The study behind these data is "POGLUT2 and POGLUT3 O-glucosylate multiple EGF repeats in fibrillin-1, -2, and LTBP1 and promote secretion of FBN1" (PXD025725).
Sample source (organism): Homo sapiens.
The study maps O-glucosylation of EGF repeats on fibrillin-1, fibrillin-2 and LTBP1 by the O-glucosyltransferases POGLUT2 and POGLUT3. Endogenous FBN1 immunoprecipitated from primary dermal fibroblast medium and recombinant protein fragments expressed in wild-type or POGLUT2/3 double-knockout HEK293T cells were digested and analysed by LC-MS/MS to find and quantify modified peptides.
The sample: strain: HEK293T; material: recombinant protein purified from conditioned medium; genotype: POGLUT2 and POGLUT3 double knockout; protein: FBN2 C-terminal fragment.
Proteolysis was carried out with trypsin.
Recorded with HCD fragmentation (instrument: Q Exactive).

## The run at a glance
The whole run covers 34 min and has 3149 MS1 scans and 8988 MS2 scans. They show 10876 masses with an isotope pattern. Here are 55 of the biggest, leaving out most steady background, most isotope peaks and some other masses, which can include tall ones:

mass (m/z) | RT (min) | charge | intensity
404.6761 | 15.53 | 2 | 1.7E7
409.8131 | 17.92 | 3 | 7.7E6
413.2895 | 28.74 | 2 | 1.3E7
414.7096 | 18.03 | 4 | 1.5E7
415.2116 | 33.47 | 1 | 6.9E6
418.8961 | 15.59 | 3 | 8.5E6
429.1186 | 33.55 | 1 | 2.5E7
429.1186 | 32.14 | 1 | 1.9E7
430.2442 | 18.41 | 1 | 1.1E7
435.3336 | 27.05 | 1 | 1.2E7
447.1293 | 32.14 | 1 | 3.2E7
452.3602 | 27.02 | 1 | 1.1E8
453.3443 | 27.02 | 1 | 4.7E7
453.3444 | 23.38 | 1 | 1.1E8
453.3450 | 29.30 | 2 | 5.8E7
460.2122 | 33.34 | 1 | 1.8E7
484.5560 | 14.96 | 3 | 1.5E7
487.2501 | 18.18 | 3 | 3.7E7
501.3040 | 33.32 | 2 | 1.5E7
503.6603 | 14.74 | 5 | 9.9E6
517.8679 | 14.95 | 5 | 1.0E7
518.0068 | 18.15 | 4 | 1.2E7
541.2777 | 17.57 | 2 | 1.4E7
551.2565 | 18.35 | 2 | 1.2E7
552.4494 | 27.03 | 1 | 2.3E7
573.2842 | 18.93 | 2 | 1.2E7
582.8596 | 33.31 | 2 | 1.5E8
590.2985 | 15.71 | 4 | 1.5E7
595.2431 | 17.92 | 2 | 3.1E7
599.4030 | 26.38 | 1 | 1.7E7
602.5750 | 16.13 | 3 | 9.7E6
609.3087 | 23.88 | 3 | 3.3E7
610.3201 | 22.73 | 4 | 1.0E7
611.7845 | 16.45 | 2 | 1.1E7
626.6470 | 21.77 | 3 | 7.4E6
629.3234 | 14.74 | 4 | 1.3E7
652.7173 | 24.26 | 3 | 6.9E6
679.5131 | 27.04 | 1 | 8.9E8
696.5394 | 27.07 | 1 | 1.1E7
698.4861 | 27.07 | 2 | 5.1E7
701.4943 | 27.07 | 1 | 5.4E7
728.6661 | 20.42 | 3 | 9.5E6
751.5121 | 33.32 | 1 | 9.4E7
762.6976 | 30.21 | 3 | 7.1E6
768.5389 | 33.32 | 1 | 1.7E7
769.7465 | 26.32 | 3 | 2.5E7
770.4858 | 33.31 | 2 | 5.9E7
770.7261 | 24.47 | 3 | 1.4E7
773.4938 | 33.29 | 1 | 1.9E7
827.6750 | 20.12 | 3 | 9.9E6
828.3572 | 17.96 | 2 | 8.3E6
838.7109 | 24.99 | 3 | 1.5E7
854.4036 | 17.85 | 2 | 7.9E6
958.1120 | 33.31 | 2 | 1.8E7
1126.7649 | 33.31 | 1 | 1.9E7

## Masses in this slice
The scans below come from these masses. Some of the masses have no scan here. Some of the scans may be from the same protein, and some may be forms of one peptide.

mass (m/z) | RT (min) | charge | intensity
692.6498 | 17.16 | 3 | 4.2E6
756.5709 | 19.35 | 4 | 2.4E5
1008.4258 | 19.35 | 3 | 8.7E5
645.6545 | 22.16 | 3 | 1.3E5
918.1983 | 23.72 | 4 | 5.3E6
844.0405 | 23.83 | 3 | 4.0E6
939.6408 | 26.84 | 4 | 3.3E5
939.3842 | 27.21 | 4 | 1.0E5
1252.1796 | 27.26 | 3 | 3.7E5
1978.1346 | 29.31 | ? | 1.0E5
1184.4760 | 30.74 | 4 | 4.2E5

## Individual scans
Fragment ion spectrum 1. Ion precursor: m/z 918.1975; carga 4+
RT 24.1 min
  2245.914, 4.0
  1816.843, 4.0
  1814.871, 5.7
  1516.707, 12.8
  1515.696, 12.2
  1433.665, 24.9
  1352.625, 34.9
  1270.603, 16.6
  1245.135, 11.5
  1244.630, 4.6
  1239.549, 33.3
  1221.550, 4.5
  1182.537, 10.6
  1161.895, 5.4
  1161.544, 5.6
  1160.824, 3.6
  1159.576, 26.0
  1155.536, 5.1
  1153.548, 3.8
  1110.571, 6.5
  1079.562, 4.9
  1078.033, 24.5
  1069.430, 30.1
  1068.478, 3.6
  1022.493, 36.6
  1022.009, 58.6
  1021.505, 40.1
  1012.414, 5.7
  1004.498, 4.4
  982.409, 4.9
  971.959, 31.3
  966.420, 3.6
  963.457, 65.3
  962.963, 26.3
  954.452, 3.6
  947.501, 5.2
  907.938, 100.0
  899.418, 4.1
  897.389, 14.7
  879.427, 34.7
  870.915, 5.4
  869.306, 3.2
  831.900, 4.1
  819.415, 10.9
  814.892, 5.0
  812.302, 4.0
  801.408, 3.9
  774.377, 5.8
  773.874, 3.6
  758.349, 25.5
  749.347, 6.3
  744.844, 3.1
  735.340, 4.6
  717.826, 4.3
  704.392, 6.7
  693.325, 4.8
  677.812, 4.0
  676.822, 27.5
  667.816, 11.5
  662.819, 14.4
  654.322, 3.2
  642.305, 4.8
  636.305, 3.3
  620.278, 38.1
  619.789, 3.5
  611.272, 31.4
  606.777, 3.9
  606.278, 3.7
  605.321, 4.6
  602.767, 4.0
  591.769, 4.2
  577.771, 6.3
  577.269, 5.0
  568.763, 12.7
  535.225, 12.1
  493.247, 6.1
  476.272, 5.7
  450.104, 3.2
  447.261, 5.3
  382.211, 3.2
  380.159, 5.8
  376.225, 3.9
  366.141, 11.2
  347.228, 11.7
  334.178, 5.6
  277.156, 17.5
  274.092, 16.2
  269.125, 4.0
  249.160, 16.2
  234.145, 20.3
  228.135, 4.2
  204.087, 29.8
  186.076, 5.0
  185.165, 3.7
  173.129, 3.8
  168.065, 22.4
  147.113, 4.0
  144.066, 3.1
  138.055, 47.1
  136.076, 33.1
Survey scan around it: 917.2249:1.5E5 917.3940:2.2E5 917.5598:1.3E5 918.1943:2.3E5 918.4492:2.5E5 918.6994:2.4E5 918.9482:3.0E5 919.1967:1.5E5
Assignment: unidentified

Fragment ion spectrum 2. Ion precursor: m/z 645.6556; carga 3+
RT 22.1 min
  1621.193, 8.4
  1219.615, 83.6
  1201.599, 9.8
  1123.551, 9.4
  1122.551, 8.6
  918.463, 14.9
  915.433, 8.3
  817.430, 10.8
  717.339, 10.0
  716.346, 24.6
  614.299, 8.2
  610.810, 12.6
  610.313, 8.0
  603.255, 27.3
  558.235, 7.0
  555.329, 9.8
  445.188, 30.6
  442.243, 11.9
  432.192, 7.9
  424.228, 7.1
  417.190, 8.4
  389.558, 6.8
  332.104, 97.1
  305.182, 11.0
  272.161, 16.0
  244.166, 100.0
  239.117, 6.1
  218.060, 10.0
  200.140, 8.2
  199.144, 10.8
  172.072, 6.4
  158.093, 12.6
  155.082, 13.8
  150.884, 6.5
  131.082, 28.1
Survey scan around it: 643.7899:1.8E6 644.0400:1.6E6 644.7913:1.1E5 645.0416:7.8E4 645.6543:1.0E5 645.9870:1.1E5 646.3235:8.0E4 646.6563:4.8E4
Assignment: [+57.0215]-TIC[+57.0215]GNIPGFTFDIHTGK - likely, 70%
Source protein: Fibrillin-2 (FBN2, P35556), if the peptide is right
Annotation: 244.166 a(2)+ | 332.104 int(C[+57.0215]GN) | 1219.615 y(11)+ | 445.188 int(IC[+57.0215]GN) | 131.082 a(1)+ | 603.255 b(5)+ | 716.346 b(6)+ | 272.161 b(2)+ | 918.463 y(8)+ | 155.082 int(PG) | 442.243 y(4)+ | 305.182 y(3)+ | 817.430 y(7)+ | 218.060 int(C[+57.0215]G) | 555.329 y(5)+ | 1201.599 y(11)-H2O+ | 1123.551 y(10)+ M+1 | 1122.551 y(10)+ | 610.313 y(11)++ | 432.192 b(3)+ | 424.228 y(4)-H2O+ | 172.072 int(GN) | 239.117 int(HT)

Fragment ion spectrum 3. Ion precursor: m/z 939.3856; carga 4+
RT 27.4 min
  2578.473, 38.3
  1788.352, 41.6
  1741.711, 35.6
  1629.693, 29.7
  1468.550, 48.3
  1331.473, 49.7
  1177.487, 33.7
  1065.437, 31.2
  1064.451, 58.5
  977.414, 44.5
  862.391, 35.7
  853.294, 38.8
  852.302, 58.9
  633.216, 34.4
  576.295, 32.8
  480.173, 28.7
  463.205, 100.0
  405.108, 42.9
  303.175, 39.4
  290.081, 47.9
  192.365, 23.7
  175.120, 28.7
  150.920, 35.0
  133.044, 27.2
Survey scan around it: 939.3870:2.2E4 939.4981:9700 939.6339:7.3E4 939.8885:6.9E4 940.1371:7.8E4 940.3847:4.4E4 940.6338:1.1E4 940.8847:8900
Assignment: C[+57.0215]EC[+57.0215]PTGFSYNDLLLVC[+57.0215]EDIDEC[+57.0215]SN[+0.9840]GDNLC[+57.0215]QR - probable, 90%
Source protein: Fibrillin-2 (FBN2, P35556)
Annotation: 463.205 y(3)+ | 852.302 b(7)+ | 1064.451 y(9)+ | 1331.473 b(11)+ | 1468.550 y(12)+ | 290.081 b(2)+ | 977.414 y(8)+ | 405.108 int(C[+57.0215]ED) | 303.175 y(2)+ | 862.391 y(7)+ | 576.295 y(4)+ | 175.120 y(1)+ | 480.173 int(SYND) | 133.044 a(1)+

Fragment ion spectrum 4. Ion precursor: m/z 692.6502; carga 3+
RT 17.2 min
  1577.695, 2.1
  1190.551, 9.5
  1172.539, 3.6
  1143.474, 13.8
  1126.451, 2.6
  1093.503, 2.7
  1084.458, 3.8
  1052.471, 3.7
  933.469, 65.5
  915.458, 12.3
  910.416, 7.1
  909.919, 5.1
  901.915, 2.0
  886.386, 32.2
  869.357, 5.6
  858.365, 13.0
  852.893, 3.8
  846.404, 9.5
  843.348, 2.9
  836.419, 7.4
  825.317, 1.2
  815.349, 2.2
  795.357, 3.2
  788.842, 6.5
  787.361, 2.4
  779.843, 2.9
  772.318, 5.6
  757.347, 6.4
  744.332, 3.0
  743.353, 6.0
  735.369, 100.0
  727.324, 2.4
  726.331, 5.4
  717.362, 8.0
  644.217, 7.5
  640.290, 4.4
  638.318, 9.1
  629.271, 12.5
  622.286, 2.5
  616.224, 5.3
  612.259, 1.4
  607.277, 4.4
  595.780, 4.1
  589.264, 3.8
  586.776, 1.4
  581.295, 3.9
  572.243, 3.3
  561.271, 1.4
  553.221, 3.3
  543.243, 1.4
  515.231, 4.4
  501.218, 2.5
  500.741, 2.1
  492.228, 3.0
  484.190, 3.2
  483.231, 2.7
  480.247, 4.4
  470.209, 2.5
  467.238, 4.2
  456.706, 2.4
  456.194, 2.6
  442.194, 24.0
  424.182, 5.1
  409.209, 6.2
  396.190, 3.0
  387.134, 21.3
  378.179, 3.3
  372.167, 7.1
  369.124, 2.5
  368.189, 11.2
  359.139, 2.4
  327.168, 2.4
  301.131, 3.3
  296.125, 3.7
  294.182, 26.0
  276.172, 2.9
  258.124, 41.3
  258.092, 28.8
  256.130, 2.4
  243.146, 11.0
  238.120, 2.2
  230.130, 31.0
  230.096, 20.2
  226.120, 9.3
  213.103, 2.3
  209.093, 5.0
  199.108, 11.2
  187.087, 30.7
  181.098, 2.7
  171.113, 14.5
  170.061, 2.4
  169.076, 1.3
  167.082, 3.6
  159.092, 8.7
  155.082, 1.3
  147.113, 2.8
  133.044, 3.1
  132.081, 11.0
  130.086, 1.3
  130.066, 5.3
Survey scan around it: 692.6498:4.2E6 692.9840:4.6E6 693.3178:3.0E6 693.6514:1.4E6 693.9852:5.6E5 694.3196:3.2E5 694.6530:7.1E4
Assignment: AWNKPC[+57.0215]EPC[+57.0215]PTPGTADFK - confident, 98%
Source protein: Fibrillin-2 (FBN2, P35556)
Annotation: 735.369 y(7)+ | 933.469 y(9)+ | 258.124 b(2)+ | 886.386 b(7)+ | 230.130 a(2)+ | 258.092 int(PC[+57.0215]) | 294.182 y(2)+ | 442.194 int(PGTAD) | 387.134 int(PC[+57.0215]E) | 230.096 int(PC[+57.0215]-CO) | 171.113 int(PT-CO) | 1143.474 b(9)+ | 915.458 y(9)-H2O+ | 199.108 int(PT) | 368.189 y(7)++ | 243.146 int(NK) | 1190.551 y(11)+ | 638.318 y(6)+ | 159.092 immonium W | 717.362 y(7)-H2O+ | 644.217 int(PC[+57.0215]EPC[+57.0215]) | 836.419 y(8)+ | 910.416 y(16)++ M+1 | 372.167 b(3)+ | 788.842 y(14)++ | 757.347 b(6)+ | 409.209 y(3)+ | 869.357 b(7)-NH3+ | 909.919 y(16)++ | 480.247 y(4)+ | 515.231 int(KPC[+57.0215]E) | 467.238 y(9)++ | 595.780 y(11)++ | 581.295 y(5)+ | 852.893 y(15)++ | 589.264 int(PGTADF) | 1172.539 y(11)-H2O+ | 572.243 b(9)++ | 301.131 int(WN) | 484.190 int(PC[+57.0215]EP) | 133.044 immonium C(cam) | 492.228 b(8)++ | 276.172 y(2)-H2O+ | 779.843 y(14)-H2O++ | 147.113 y(1)+ | 1093.503 y(10)+ | 181.098 int(PT-H2O) | 1126.451 b(9)-NH3+ | 456.194 int(PC[+57.0215]PT) | 369.124 int(PC[+57.0215]E-H2O) | 256.130 int(TPG) | 359.139 int(C[+57.0215]PT) | 327.168 int(PGTA) | 238.120 int(TPG-H2O) | 612.259 b(10)-NH3++ | 586.776 y(11)-H2O++ | 130.086 y(1)-NH3+ | 155.082 int(PG)

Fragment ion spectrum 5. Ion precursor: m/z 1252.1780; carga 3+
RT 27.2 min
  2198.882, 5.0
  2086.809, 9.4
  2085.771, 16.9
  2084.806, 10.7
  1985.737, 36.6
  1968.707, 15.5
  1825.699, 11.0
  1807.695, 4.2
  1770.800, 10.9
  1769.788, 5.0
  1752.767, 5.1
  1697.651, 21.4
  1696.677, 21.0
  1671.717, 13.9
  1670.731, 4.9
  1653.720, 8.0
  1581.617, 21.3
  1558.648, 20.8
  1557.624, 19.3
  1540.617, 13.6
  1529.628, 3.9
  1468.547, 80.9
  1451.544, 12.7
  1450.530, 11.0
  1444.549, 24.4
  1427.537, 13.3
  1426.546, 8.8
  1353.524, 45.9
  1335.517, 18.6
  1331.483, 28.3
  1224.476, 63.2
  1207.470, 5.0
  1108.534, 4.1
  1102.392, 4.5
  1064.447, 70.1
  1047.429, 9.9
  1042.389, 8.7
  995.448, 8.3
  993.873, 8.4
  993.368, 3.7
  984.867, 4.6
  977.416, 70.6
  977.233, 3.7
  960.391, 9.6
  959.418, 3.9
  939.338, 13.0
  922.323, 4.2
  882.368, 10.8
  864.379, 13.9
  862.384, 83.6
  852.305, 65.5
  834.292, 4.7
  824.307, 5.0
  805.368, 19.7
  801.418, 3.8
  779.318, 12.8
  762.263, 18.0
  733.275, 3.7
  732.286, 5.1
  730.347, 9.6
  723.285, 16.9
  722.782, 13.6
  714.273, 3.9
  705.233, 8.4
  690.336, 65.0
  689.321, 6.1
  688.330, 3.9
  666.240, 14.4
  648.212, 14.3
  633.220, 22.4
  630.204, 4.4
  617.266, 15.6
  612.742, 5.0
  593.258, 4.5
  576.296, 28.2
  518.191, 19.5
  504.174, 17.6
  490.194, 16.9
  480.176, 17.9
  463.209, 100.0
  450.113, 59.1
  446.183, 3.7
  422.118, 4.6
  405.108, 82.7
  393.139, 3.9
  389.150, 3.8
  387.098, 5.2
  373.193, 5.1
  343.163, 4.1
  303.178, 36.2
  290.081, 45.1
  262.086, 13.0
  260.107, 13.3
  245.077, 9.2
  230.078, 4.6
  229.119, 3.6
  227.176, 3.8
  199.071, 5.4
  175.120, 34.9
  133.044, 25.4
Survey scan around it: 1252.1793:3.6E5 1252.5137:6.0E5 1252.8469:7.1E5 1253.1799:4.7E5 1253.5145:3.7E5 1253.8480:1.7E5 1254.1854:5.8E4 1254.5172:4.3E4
Same neutral mass as scan 3, in a different charge state and at about the same time. Recurring here: scan 3's y(1)+, y(2)+, y(3)+, y(4)+, y(7)+, y(8)+, y(9)+ and y(12)+.
Assignment: C[+57.0215]EC[+57.0215]PTGFSYNDLLLVC[+57.0215]EDIDEC[+57.0215]SN[+0.9840]GDNLC[+57.0215]QR - confident, 99%
Source protein: Fibrillin-2 (FBN2, P35556)
Annotation: 463.209 y(3)+ | 862.384 y(7)+ | 405.108 int(C[+57.0215]ED) | 1468.547 y(12)+ | 977.416 y(8)+ | 1064.447 y(9)+ | 852.305 b(7)+ | 690.336 y(5)+ | 1224.476 y(10)+ | 450.113 b(3)+ | 1353.524 y(11)+ | 290.081 b(2)+ | 1985.737 y(16)+ | 303.178 y(2)+ | 175.120 y(1)+ | 1331.483 b(11)+ | 576.296 y(4)+ | 133.044 a(1)+ | 1444.549 b(12)+ | 1581.617 y(13)+ | 1696.677 y(14)+ | 805.368 y(6)+ | 518.191 int(C[+57.0215]EDI) | 1557.624 b(13)+ | 1335.517 y(11)-H2O+ | 480.176 int(SYND) | 504.174 int(VC[+57.0215]ED) | 1968.707 y(16)-NH3+ | 648.212 b(5)+ | 1540.617 b(13)-NH3+ | 1427.537 b(12)-NH3+ | 260.107 int(VC[+57.0215]) | 939.338 b(8)+ | 262.086 a(2)+ | 1451.544 y(12)-H2O+ M+1 | 1450.530 y(12)-H2O+ | 1825.699 y(15)+ | 2084.806 y(17)+ | 1047.429 y(9)-NH3+ | 960.391 y(8)-NH3+ | 245.077 int(ED) | 1426.546 b(12)-H2O+ | 993.873 y(16)++ M+1 | 705.233 b(6)+ | 1653.720 b(14)-NH3+ | 387.098 int(C[+57.0215]ED-H2O) | 373.193 int(LVC[+57.0215]) | 1752.767 b(15)-NH3+ | 1769.788 b(15)+ | 612.742 y(10)++ | 824.307 a(7)+ | 1670.731 b(14)+ | 834.292 b(7)-H2O+ | 984.867 y(16)-NH3++ | 230.078 int(ND) | 422.118 a(3)+ | 1102.392 b(9)+ | 630.204 b(5)-H2O+ | 1807.695 y(15)-H2O+ | 343.163 int(NDL) | 393.139 int(YND) | 389.150 int(VC[+57.0215]E) | 227.176 int(LL) | 446.183 y(3)-NH3+ | 993.368 y(16)++ | 229.119 int(DL)

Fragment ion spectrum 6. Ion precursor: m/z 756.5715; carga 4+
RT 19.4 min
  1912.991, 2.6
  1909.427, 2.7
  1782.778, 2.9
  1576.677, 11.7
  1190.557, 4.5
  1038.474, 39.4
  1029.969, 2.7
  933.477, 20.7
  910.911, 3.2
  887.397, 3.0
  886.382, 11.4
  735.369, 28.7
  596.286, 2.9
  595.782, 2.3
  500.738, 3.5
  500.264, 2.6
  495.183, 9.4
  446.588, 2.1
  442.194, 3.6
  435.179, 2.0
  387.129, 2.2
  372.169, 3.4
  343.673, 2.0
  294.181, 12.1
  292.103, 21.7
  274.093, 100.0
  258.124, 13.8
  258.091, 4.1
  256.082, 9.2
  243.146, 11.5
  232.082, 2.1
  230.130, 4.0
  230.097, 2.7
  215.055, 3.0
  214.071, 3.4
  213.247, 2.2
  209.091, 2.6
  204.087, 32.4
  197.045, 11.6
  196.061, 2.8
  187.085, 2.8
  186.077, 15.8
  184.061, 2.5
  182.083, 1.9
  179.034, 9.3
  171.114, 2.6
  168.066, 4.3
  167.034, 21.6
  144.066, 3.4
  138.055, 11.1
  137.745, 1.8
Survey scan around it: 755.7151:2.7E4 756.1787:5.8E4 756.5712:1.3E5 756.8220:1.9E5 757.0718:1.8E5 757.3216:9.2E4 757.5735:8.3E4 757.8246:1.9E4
Assignment: AWNKPC[+57.0215]EPC[+57.0215]PTPGTADFK plus O-linked sugar of composition HexNAc1Hex1NeuAc2 (+947.323 Da), site not determined - probable, 90%
Source protein: Fibrillin-2 (FBN2, P35556)
Annotation: 274.093 oxonium NeuAc-H2O | 1038.474 Y0++ | 204.087 oxonium HexNAc | 735.369 y(7)+ | 292.103 oxonium NeuAc | 933.477 y(9)+ | 186.077 oxonium HexNAc-H2O | 258.124 b(2)+ | 294.181 y(2)+ | 1576.677 y(14)+ | 243.146 int(NK) | 886.382 b(7)+ | 138.055 oxonium HexNAc fragment | 1190.557 y(11)+ | 168.066 oxonium HexNAc-2H2O | 258.091 int(PC[+57.0215]) | 230.130 a(2)+ | 442.194 int(PGTAD) | 372.169 b(3)+ | 144.066 oxonium HexNAc fragment | 1782.778 b(16)+ | 596.286 y(11)++ M+1 | 230.097 int(PC[+57.0215]-CO) | 500.264 b(4)+ | 595.782 y(11)++

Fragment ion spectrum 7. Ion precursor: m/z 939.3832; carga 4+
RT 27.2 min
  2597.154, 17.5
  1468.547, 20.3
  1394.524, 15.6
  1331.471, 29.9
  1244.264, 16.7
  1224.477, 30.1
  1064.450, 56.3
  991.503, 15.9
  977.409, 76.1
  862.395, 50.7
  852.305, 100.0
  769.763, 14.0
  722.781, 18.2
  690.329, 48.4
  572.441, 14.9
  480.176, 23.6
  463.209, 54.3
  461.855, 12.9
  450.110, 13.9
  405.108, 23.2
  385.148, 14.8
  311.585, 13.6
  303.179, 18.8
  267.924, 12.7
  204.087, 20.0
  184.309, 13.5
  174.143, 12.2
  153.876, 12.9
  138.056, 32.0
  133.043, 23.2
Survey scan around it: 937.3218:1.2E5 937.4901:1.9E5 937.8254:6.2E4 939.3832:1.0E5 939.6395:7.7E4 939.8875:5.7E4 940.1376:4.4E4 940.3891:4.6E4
Same neutral mass as scan 5, in a different charge state and at about the same time. Recurring here: that scan's b(7)+, b(11)+, y(2)+, y(3)+, y(8)+, y(9)+, y(10)+ and y(12)+.
Assignment: C[+57.0215]EC[+57.0215]PTGFSYNDLLLVC[+57.0215]EDIDEC[+57.0215]SN[+0.9840]GDNLC[+57.0215]QR - probable, 90%
Source protein: Fibrillin-2 (FBN2, P35556)
Annotation: 852.305 b(7)+ | 977.409 y(8)+ | 1064.450 y(9)+ | 463.209 y(3)+ | 1224.477 y(10)+ | 1331.471 b(11)+ | 480.176 int(SYND) | 405.108 int(C[+57.0215]ED) | 133.043 a(1)+ | 1468.547 y(12)+ | 303.179 y(2)+ | 450.110 b(3)+

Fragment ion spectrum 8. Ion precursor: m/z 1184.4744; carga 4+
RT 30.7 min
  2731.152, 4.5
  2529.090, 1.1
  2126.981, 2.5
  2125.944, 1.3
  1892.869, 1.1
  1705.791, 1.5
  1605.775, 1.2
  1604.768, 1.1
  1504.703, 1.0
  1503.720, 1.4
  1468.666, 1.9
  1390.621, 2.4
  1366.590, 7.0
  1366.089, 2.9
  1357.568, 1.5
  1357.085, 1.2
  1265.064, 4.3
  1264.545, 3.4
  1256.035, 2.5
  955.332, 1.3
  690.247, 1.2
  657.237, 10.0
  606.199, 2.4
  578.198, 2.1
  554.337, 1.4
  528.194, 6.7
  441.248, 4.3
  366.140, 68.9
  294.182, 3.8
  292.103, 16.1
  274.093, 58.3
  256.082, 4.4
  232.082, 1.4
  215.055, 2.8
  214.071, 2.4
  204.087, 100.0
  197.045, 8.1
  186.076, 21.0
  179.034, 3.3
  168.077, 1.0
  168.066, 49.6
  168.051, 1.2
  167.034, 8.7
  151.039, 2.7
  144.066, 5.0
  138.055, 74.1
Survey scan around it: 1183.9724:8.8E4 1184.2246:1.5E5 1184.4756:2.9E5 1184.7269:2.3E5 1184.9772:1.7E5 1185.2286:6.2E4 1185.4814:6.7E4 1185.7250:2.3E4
Assignment: C[+57.0215]SDGWSFDATTLDDN[+2204.7724]GTMLFFK via the M+2 peak - probable, 90%
Source protein: Hemopexin (HPX, P02790)
Annotation: 204.087 oxonium HexNAc | 138.055 oxonium HexNAc fragment | 366.140 oxonium HexHexNAc | 274.093 oxonium NeuAc-H2O | 168.066 oxonium HexNAc-2H2O | 186.076 oxonium HexNAc-H2O | 292.103 oxonium NeuAc | 657.237 oxonium HexHexNAcNeuAc | 1366.590 Y1++ M+1 | 528.194 oxonium Hex2HexNAc | 144.066 oxonium HexNAc fragment | 2731.152 Y1+ | 441.248 y(3)+ | 294.182 y(2)+ | 1264.545 Y0++ | 1366.089 Y1++ | 606.199 b(5)+ | 554.337 y(4)+ | 955.332 b(8)+

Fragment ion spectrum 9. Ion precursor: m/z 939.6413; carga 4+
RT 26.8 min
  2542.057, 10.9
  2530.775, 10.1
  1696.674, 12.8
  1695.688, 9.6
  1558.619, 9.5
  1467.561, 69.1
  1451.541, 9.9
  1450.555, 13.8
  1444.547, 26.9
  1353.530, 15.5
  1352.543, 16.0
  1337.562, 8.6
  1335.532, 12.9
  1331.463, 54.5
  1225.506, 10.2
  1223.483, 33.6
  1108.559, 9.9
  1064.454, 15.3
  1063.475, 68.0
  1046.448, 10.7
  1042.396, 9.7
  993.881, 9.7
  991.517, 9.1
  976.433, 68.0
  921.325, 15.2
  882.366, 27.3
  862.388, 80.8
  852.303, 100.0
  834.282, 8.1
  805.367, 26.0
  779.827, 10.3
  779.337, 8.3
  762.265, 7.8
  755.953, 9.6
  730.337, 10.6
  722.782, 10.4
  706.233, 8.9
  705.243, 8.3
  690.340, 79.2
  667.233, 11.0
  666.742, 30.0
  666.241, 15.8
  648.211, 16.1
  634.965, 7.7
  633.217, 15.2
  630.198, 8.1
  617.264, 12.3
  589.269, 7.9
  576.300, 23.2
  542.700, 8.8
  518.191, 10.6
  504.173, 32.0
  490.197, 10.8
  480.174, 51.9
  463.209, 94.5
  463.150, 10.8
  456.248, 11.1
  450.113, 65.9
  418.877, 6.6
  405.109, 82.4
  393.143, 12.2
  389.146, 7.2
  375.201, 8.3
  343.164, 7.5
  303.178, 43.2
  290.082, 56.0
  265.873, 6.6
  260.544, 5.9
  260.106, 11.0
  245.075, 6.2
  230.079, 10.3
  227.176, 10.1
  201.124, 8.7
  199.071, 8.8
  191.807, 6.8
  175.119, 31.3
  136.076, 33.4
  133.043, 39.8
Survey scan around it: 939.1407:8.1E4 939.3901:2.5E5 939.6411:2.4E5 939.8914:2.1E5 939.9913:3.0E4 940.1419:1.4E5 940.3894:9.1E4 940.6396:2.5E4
Assignment: C[+57.0215]EC[+57.0215]PTGFSYNDLLLVC[+57.0215]EDIDEC[+57.0215]SNGDNLC[+57.0215]QR via the M+2 peak - confident, 99%
Source protein: Fibrillin-2 (FBN2, P35556)
Annotation: 852.303 b(7)+ | 463.209 y(3)+ | 405.109 int(C[+57.0215]ED) | 862.388 y(7)+ | 690.340 y(5)+ | 1467.561 y(12)+ | 976.433 y(8)+ | 1063.475 y(9)+ | 450.113 b(3)+ | 290.082 b(2)+ | 1331.463 b(11)+ | 480.174 int(SYND) | 303.178 y(2)+ | 133.043 a(1)+ | 1223.483 y(10)+ | 136.076 immonium Y | 175.119 y(1)+ | 1444.547 b(12)+ | 805.367 y(6)+ | 576.300 y(4)+ | 648.211 b(5)+ | 1352.543 y(11)+ | 921.325 b(8)-H2O+ | 1450.555 y(12)-NH3+ | 1335.532 y(11)-NH3+ | 393.143 int(YND) | 456.248 int(NDLL) | 260.106 int(VC[+57.0215]) | 1046.448 y(9)-NH3+ | 518.191 int(C[+57.0215]EDI) | 230.079 int(ND) | 227.176 int(LL) | 1042.396 y(17)++ | 1695.688 y(14)+ | 705.243 b(6)+ | 834.282 b(7)-H2O+ | 630.198 b(5)-H2O+ | 343.164 int(NDL)

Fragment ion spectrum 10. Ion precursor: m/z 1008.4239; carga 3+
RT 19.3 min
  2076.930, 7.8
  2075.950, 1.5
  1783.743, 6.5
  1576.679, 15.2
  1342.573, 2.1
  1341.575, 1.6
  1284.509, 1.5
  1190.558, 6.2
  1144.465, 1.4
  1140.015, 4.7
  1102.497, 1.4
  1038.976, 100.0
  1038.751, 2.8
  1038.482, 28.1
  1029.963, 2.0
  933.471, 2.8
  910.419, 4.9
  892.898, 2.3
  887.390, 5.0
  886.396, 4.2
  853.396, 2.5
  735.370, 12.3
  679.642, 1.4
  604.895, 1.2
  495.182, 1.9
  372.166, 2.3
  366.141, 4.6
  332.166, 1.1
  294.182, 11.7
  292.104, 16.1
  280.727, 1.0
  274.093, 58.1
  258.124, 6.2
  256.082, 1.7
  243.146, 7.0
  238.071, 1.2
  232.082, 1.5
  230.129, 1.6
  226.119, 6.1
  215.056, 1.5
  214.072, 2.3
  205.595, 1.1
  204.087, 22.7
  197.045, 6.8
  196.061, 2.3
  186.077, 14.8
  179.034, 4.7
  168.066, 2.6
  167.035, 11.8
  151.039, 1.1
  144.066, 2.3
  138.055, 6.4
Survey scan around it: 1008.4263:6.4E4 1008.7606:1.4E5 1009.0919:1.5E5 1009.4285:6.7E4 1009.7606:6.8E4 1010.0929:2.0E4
Assignment: AWNKPC[+57.0215]EPC[+57.0215]PTPGTADFK + O-linked sugar of composition HexNAc1Hex1NeuAc2 (+947.323 Da) (site open) - probable, 90%
Source protein: Fibrillin-2 (FBN2, P35556)
Annotation: 274.093 oxonium NeuAc-H2O | 1038.482 Y0++ | 204.087 oxonium HexNAc | 292.104 oxonium NeuAc | 1576.679 y(14)+ | 186.077 oxonium HexNAc-H2O | 735.370 y(7)+ | 294.182 y(2)+ | 243.146 int(NK) | 138.055 oxonium HexNAc fragment | 258.124 b(2)+ | 1190.558 y(11)+ | 1140.015 Y1++ | 366.141 oxonium HexHexNAc | 886.396 b(7)+ | 933.471 y(9)+ | 168.066 oxonium HexNAc-2H2O | 372.166 b(3)+ | 144.066 oxonium HexNAc fragment | 1342.573 b(11)+ M+1 | 230.129 a(2)+ | 1341.575 b(11)+ | 2075.950 Y0+

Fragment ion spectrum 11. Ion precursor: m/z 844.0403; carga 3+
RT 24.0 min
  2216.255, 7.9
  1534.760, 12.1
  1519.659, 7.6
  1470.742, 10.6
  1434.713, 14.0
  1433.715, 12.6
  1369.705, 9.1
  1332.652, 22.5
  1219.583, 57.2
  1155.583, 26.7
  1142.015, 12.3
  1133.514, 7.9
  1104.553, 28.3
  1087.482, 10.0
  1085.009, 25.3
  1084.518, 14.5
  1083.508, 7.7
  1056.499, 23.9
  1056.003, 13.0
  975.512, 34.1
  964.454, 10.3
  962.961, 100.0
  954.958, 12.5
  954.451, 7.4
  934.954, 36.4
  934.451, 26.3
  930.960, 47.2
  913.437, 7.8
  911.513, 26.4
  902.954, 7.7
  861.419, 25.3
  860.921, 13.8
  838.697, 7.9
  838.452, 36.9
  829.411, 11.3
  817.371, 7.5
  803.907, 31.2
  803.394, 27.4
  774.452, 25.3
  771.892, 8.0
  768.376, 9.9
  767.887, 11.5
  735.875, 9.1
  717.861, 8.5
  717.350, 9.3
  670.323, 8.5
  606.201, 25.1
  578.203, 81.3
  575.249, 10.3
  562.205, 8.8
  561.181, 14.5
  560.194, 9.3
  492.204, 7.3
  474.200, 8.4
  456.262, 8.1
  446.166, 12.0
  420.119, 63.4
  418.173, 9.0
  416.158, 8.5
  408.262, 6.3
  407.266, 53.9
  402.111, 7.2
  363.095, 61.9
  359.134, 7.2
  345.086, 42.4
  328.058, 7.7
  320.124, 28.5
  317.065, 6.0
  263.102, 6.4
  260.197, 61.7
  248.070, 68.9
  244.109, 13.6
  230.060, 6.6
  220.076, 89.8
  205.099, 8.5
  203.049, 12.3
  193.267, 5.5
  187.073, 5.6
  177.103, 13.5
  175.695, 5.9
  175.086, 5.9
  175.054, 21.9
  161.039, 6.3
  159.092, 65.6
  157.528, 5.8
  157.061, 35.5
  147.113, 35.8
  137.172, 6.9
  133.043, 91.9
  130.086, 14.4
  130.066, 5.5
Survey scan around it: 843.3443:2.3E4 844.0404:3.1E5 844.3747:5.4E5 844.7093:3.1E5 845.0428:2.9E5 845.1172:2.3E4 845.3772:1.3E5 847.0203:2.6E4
Assignment: C[+57.0215]SDGWSFDATTLDDNGTMLFFK via the M+2 peak - possible, 55%
Source protein: Hemopexin (HPX, P02790), if the peptide is right
Annotation: 133.043 a(1)+ | 220.076 a(2)+ | 578.203 a(5)+ | 248.070 b(2)+ | 159.092 immonium W | 420.119 b(4)+ | 363.095 b(3)+ | 345.086 b(3)-H2O+ | 147.113 y(1)+ | 606.201 b(5)+ | 130.086 y(1)-NH3+ | 446.166 int(SDGW) | 1083.508 y(19)++ | 402.111 b(4)-H2O+ | 359.134 int(DGW) | 230.060 b(2)-H2O+

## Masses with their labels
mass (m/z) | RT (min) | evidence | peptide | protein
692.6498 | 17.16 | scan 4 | AWNKPC[+57.0215]EPC[+57.0215]PTPGTADFK | FBN2
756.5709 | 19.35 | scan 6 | AWNKPC[+57.0215]EPC[+57.0215]PTPGTADFK + O-linked sugar of composition HexNAc1Hex1NeuAc2 (+947.323 Da) (site open) | FBN2
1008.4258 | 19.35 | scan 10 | AWNKPC[+57.0215]EPC[+57.0215]PTPGTADFK and O-linked sugar of composition HexNAc1Hex1NeuAc2 (+947.323 Da), position not fixed by the fragments | FBN2
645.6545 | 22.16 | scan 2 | [+57.0215]-TIC[+57.0215]GNIPGFTFDIHTGK (uncertain) | FBN2, if the peptide is right
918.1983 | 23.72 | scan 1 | not assigned | -
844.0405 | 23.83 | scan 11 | C[+57.0215]SDGWSFDATTLDDNGTMLFFK via the M+2 peak (uncertain) | HPX, if the peptide is right
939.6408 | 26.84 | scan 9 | C[+57.0215]EC[+57.0215]PTGFSYNDLLLVC[+57.0215]EDIDEC[+57.0215]SNGDNLC[+57.0215]QR via the M+2 peak | FBN2
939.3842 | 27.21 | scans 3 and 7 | C[+57.0215]EC[+57.0215]PTGFSYNDLLLVC[+57.0215]EDIDEC[+57.0215]SN[+0.9840]GDNLC[+57.0215]QR | FBN2
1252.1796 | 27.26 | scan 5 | C[+57.0215]EC[+57.0215]PTGFSYNDLLLVC[+57.0215]EDIDEC[+57.0215]SN[+0.9840]GDNLC[+57.0215]QR | FBN2
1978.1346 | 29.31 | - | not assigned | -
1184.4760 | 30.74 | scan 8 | C[+57.0215]SDGWSFDATTLDDN[+2204.7724]GTMLFFK via the M+2 peak | HPX

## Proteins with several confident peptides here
- Scans 3, 4, 5, 6, 7, 9 and 10: 2 peptides of Fibrillin-2 (FBN2, P35556). These scans cover residues 1771-1788 and 1833-1863 of its 2912 residues. Scan 2 may belong here too.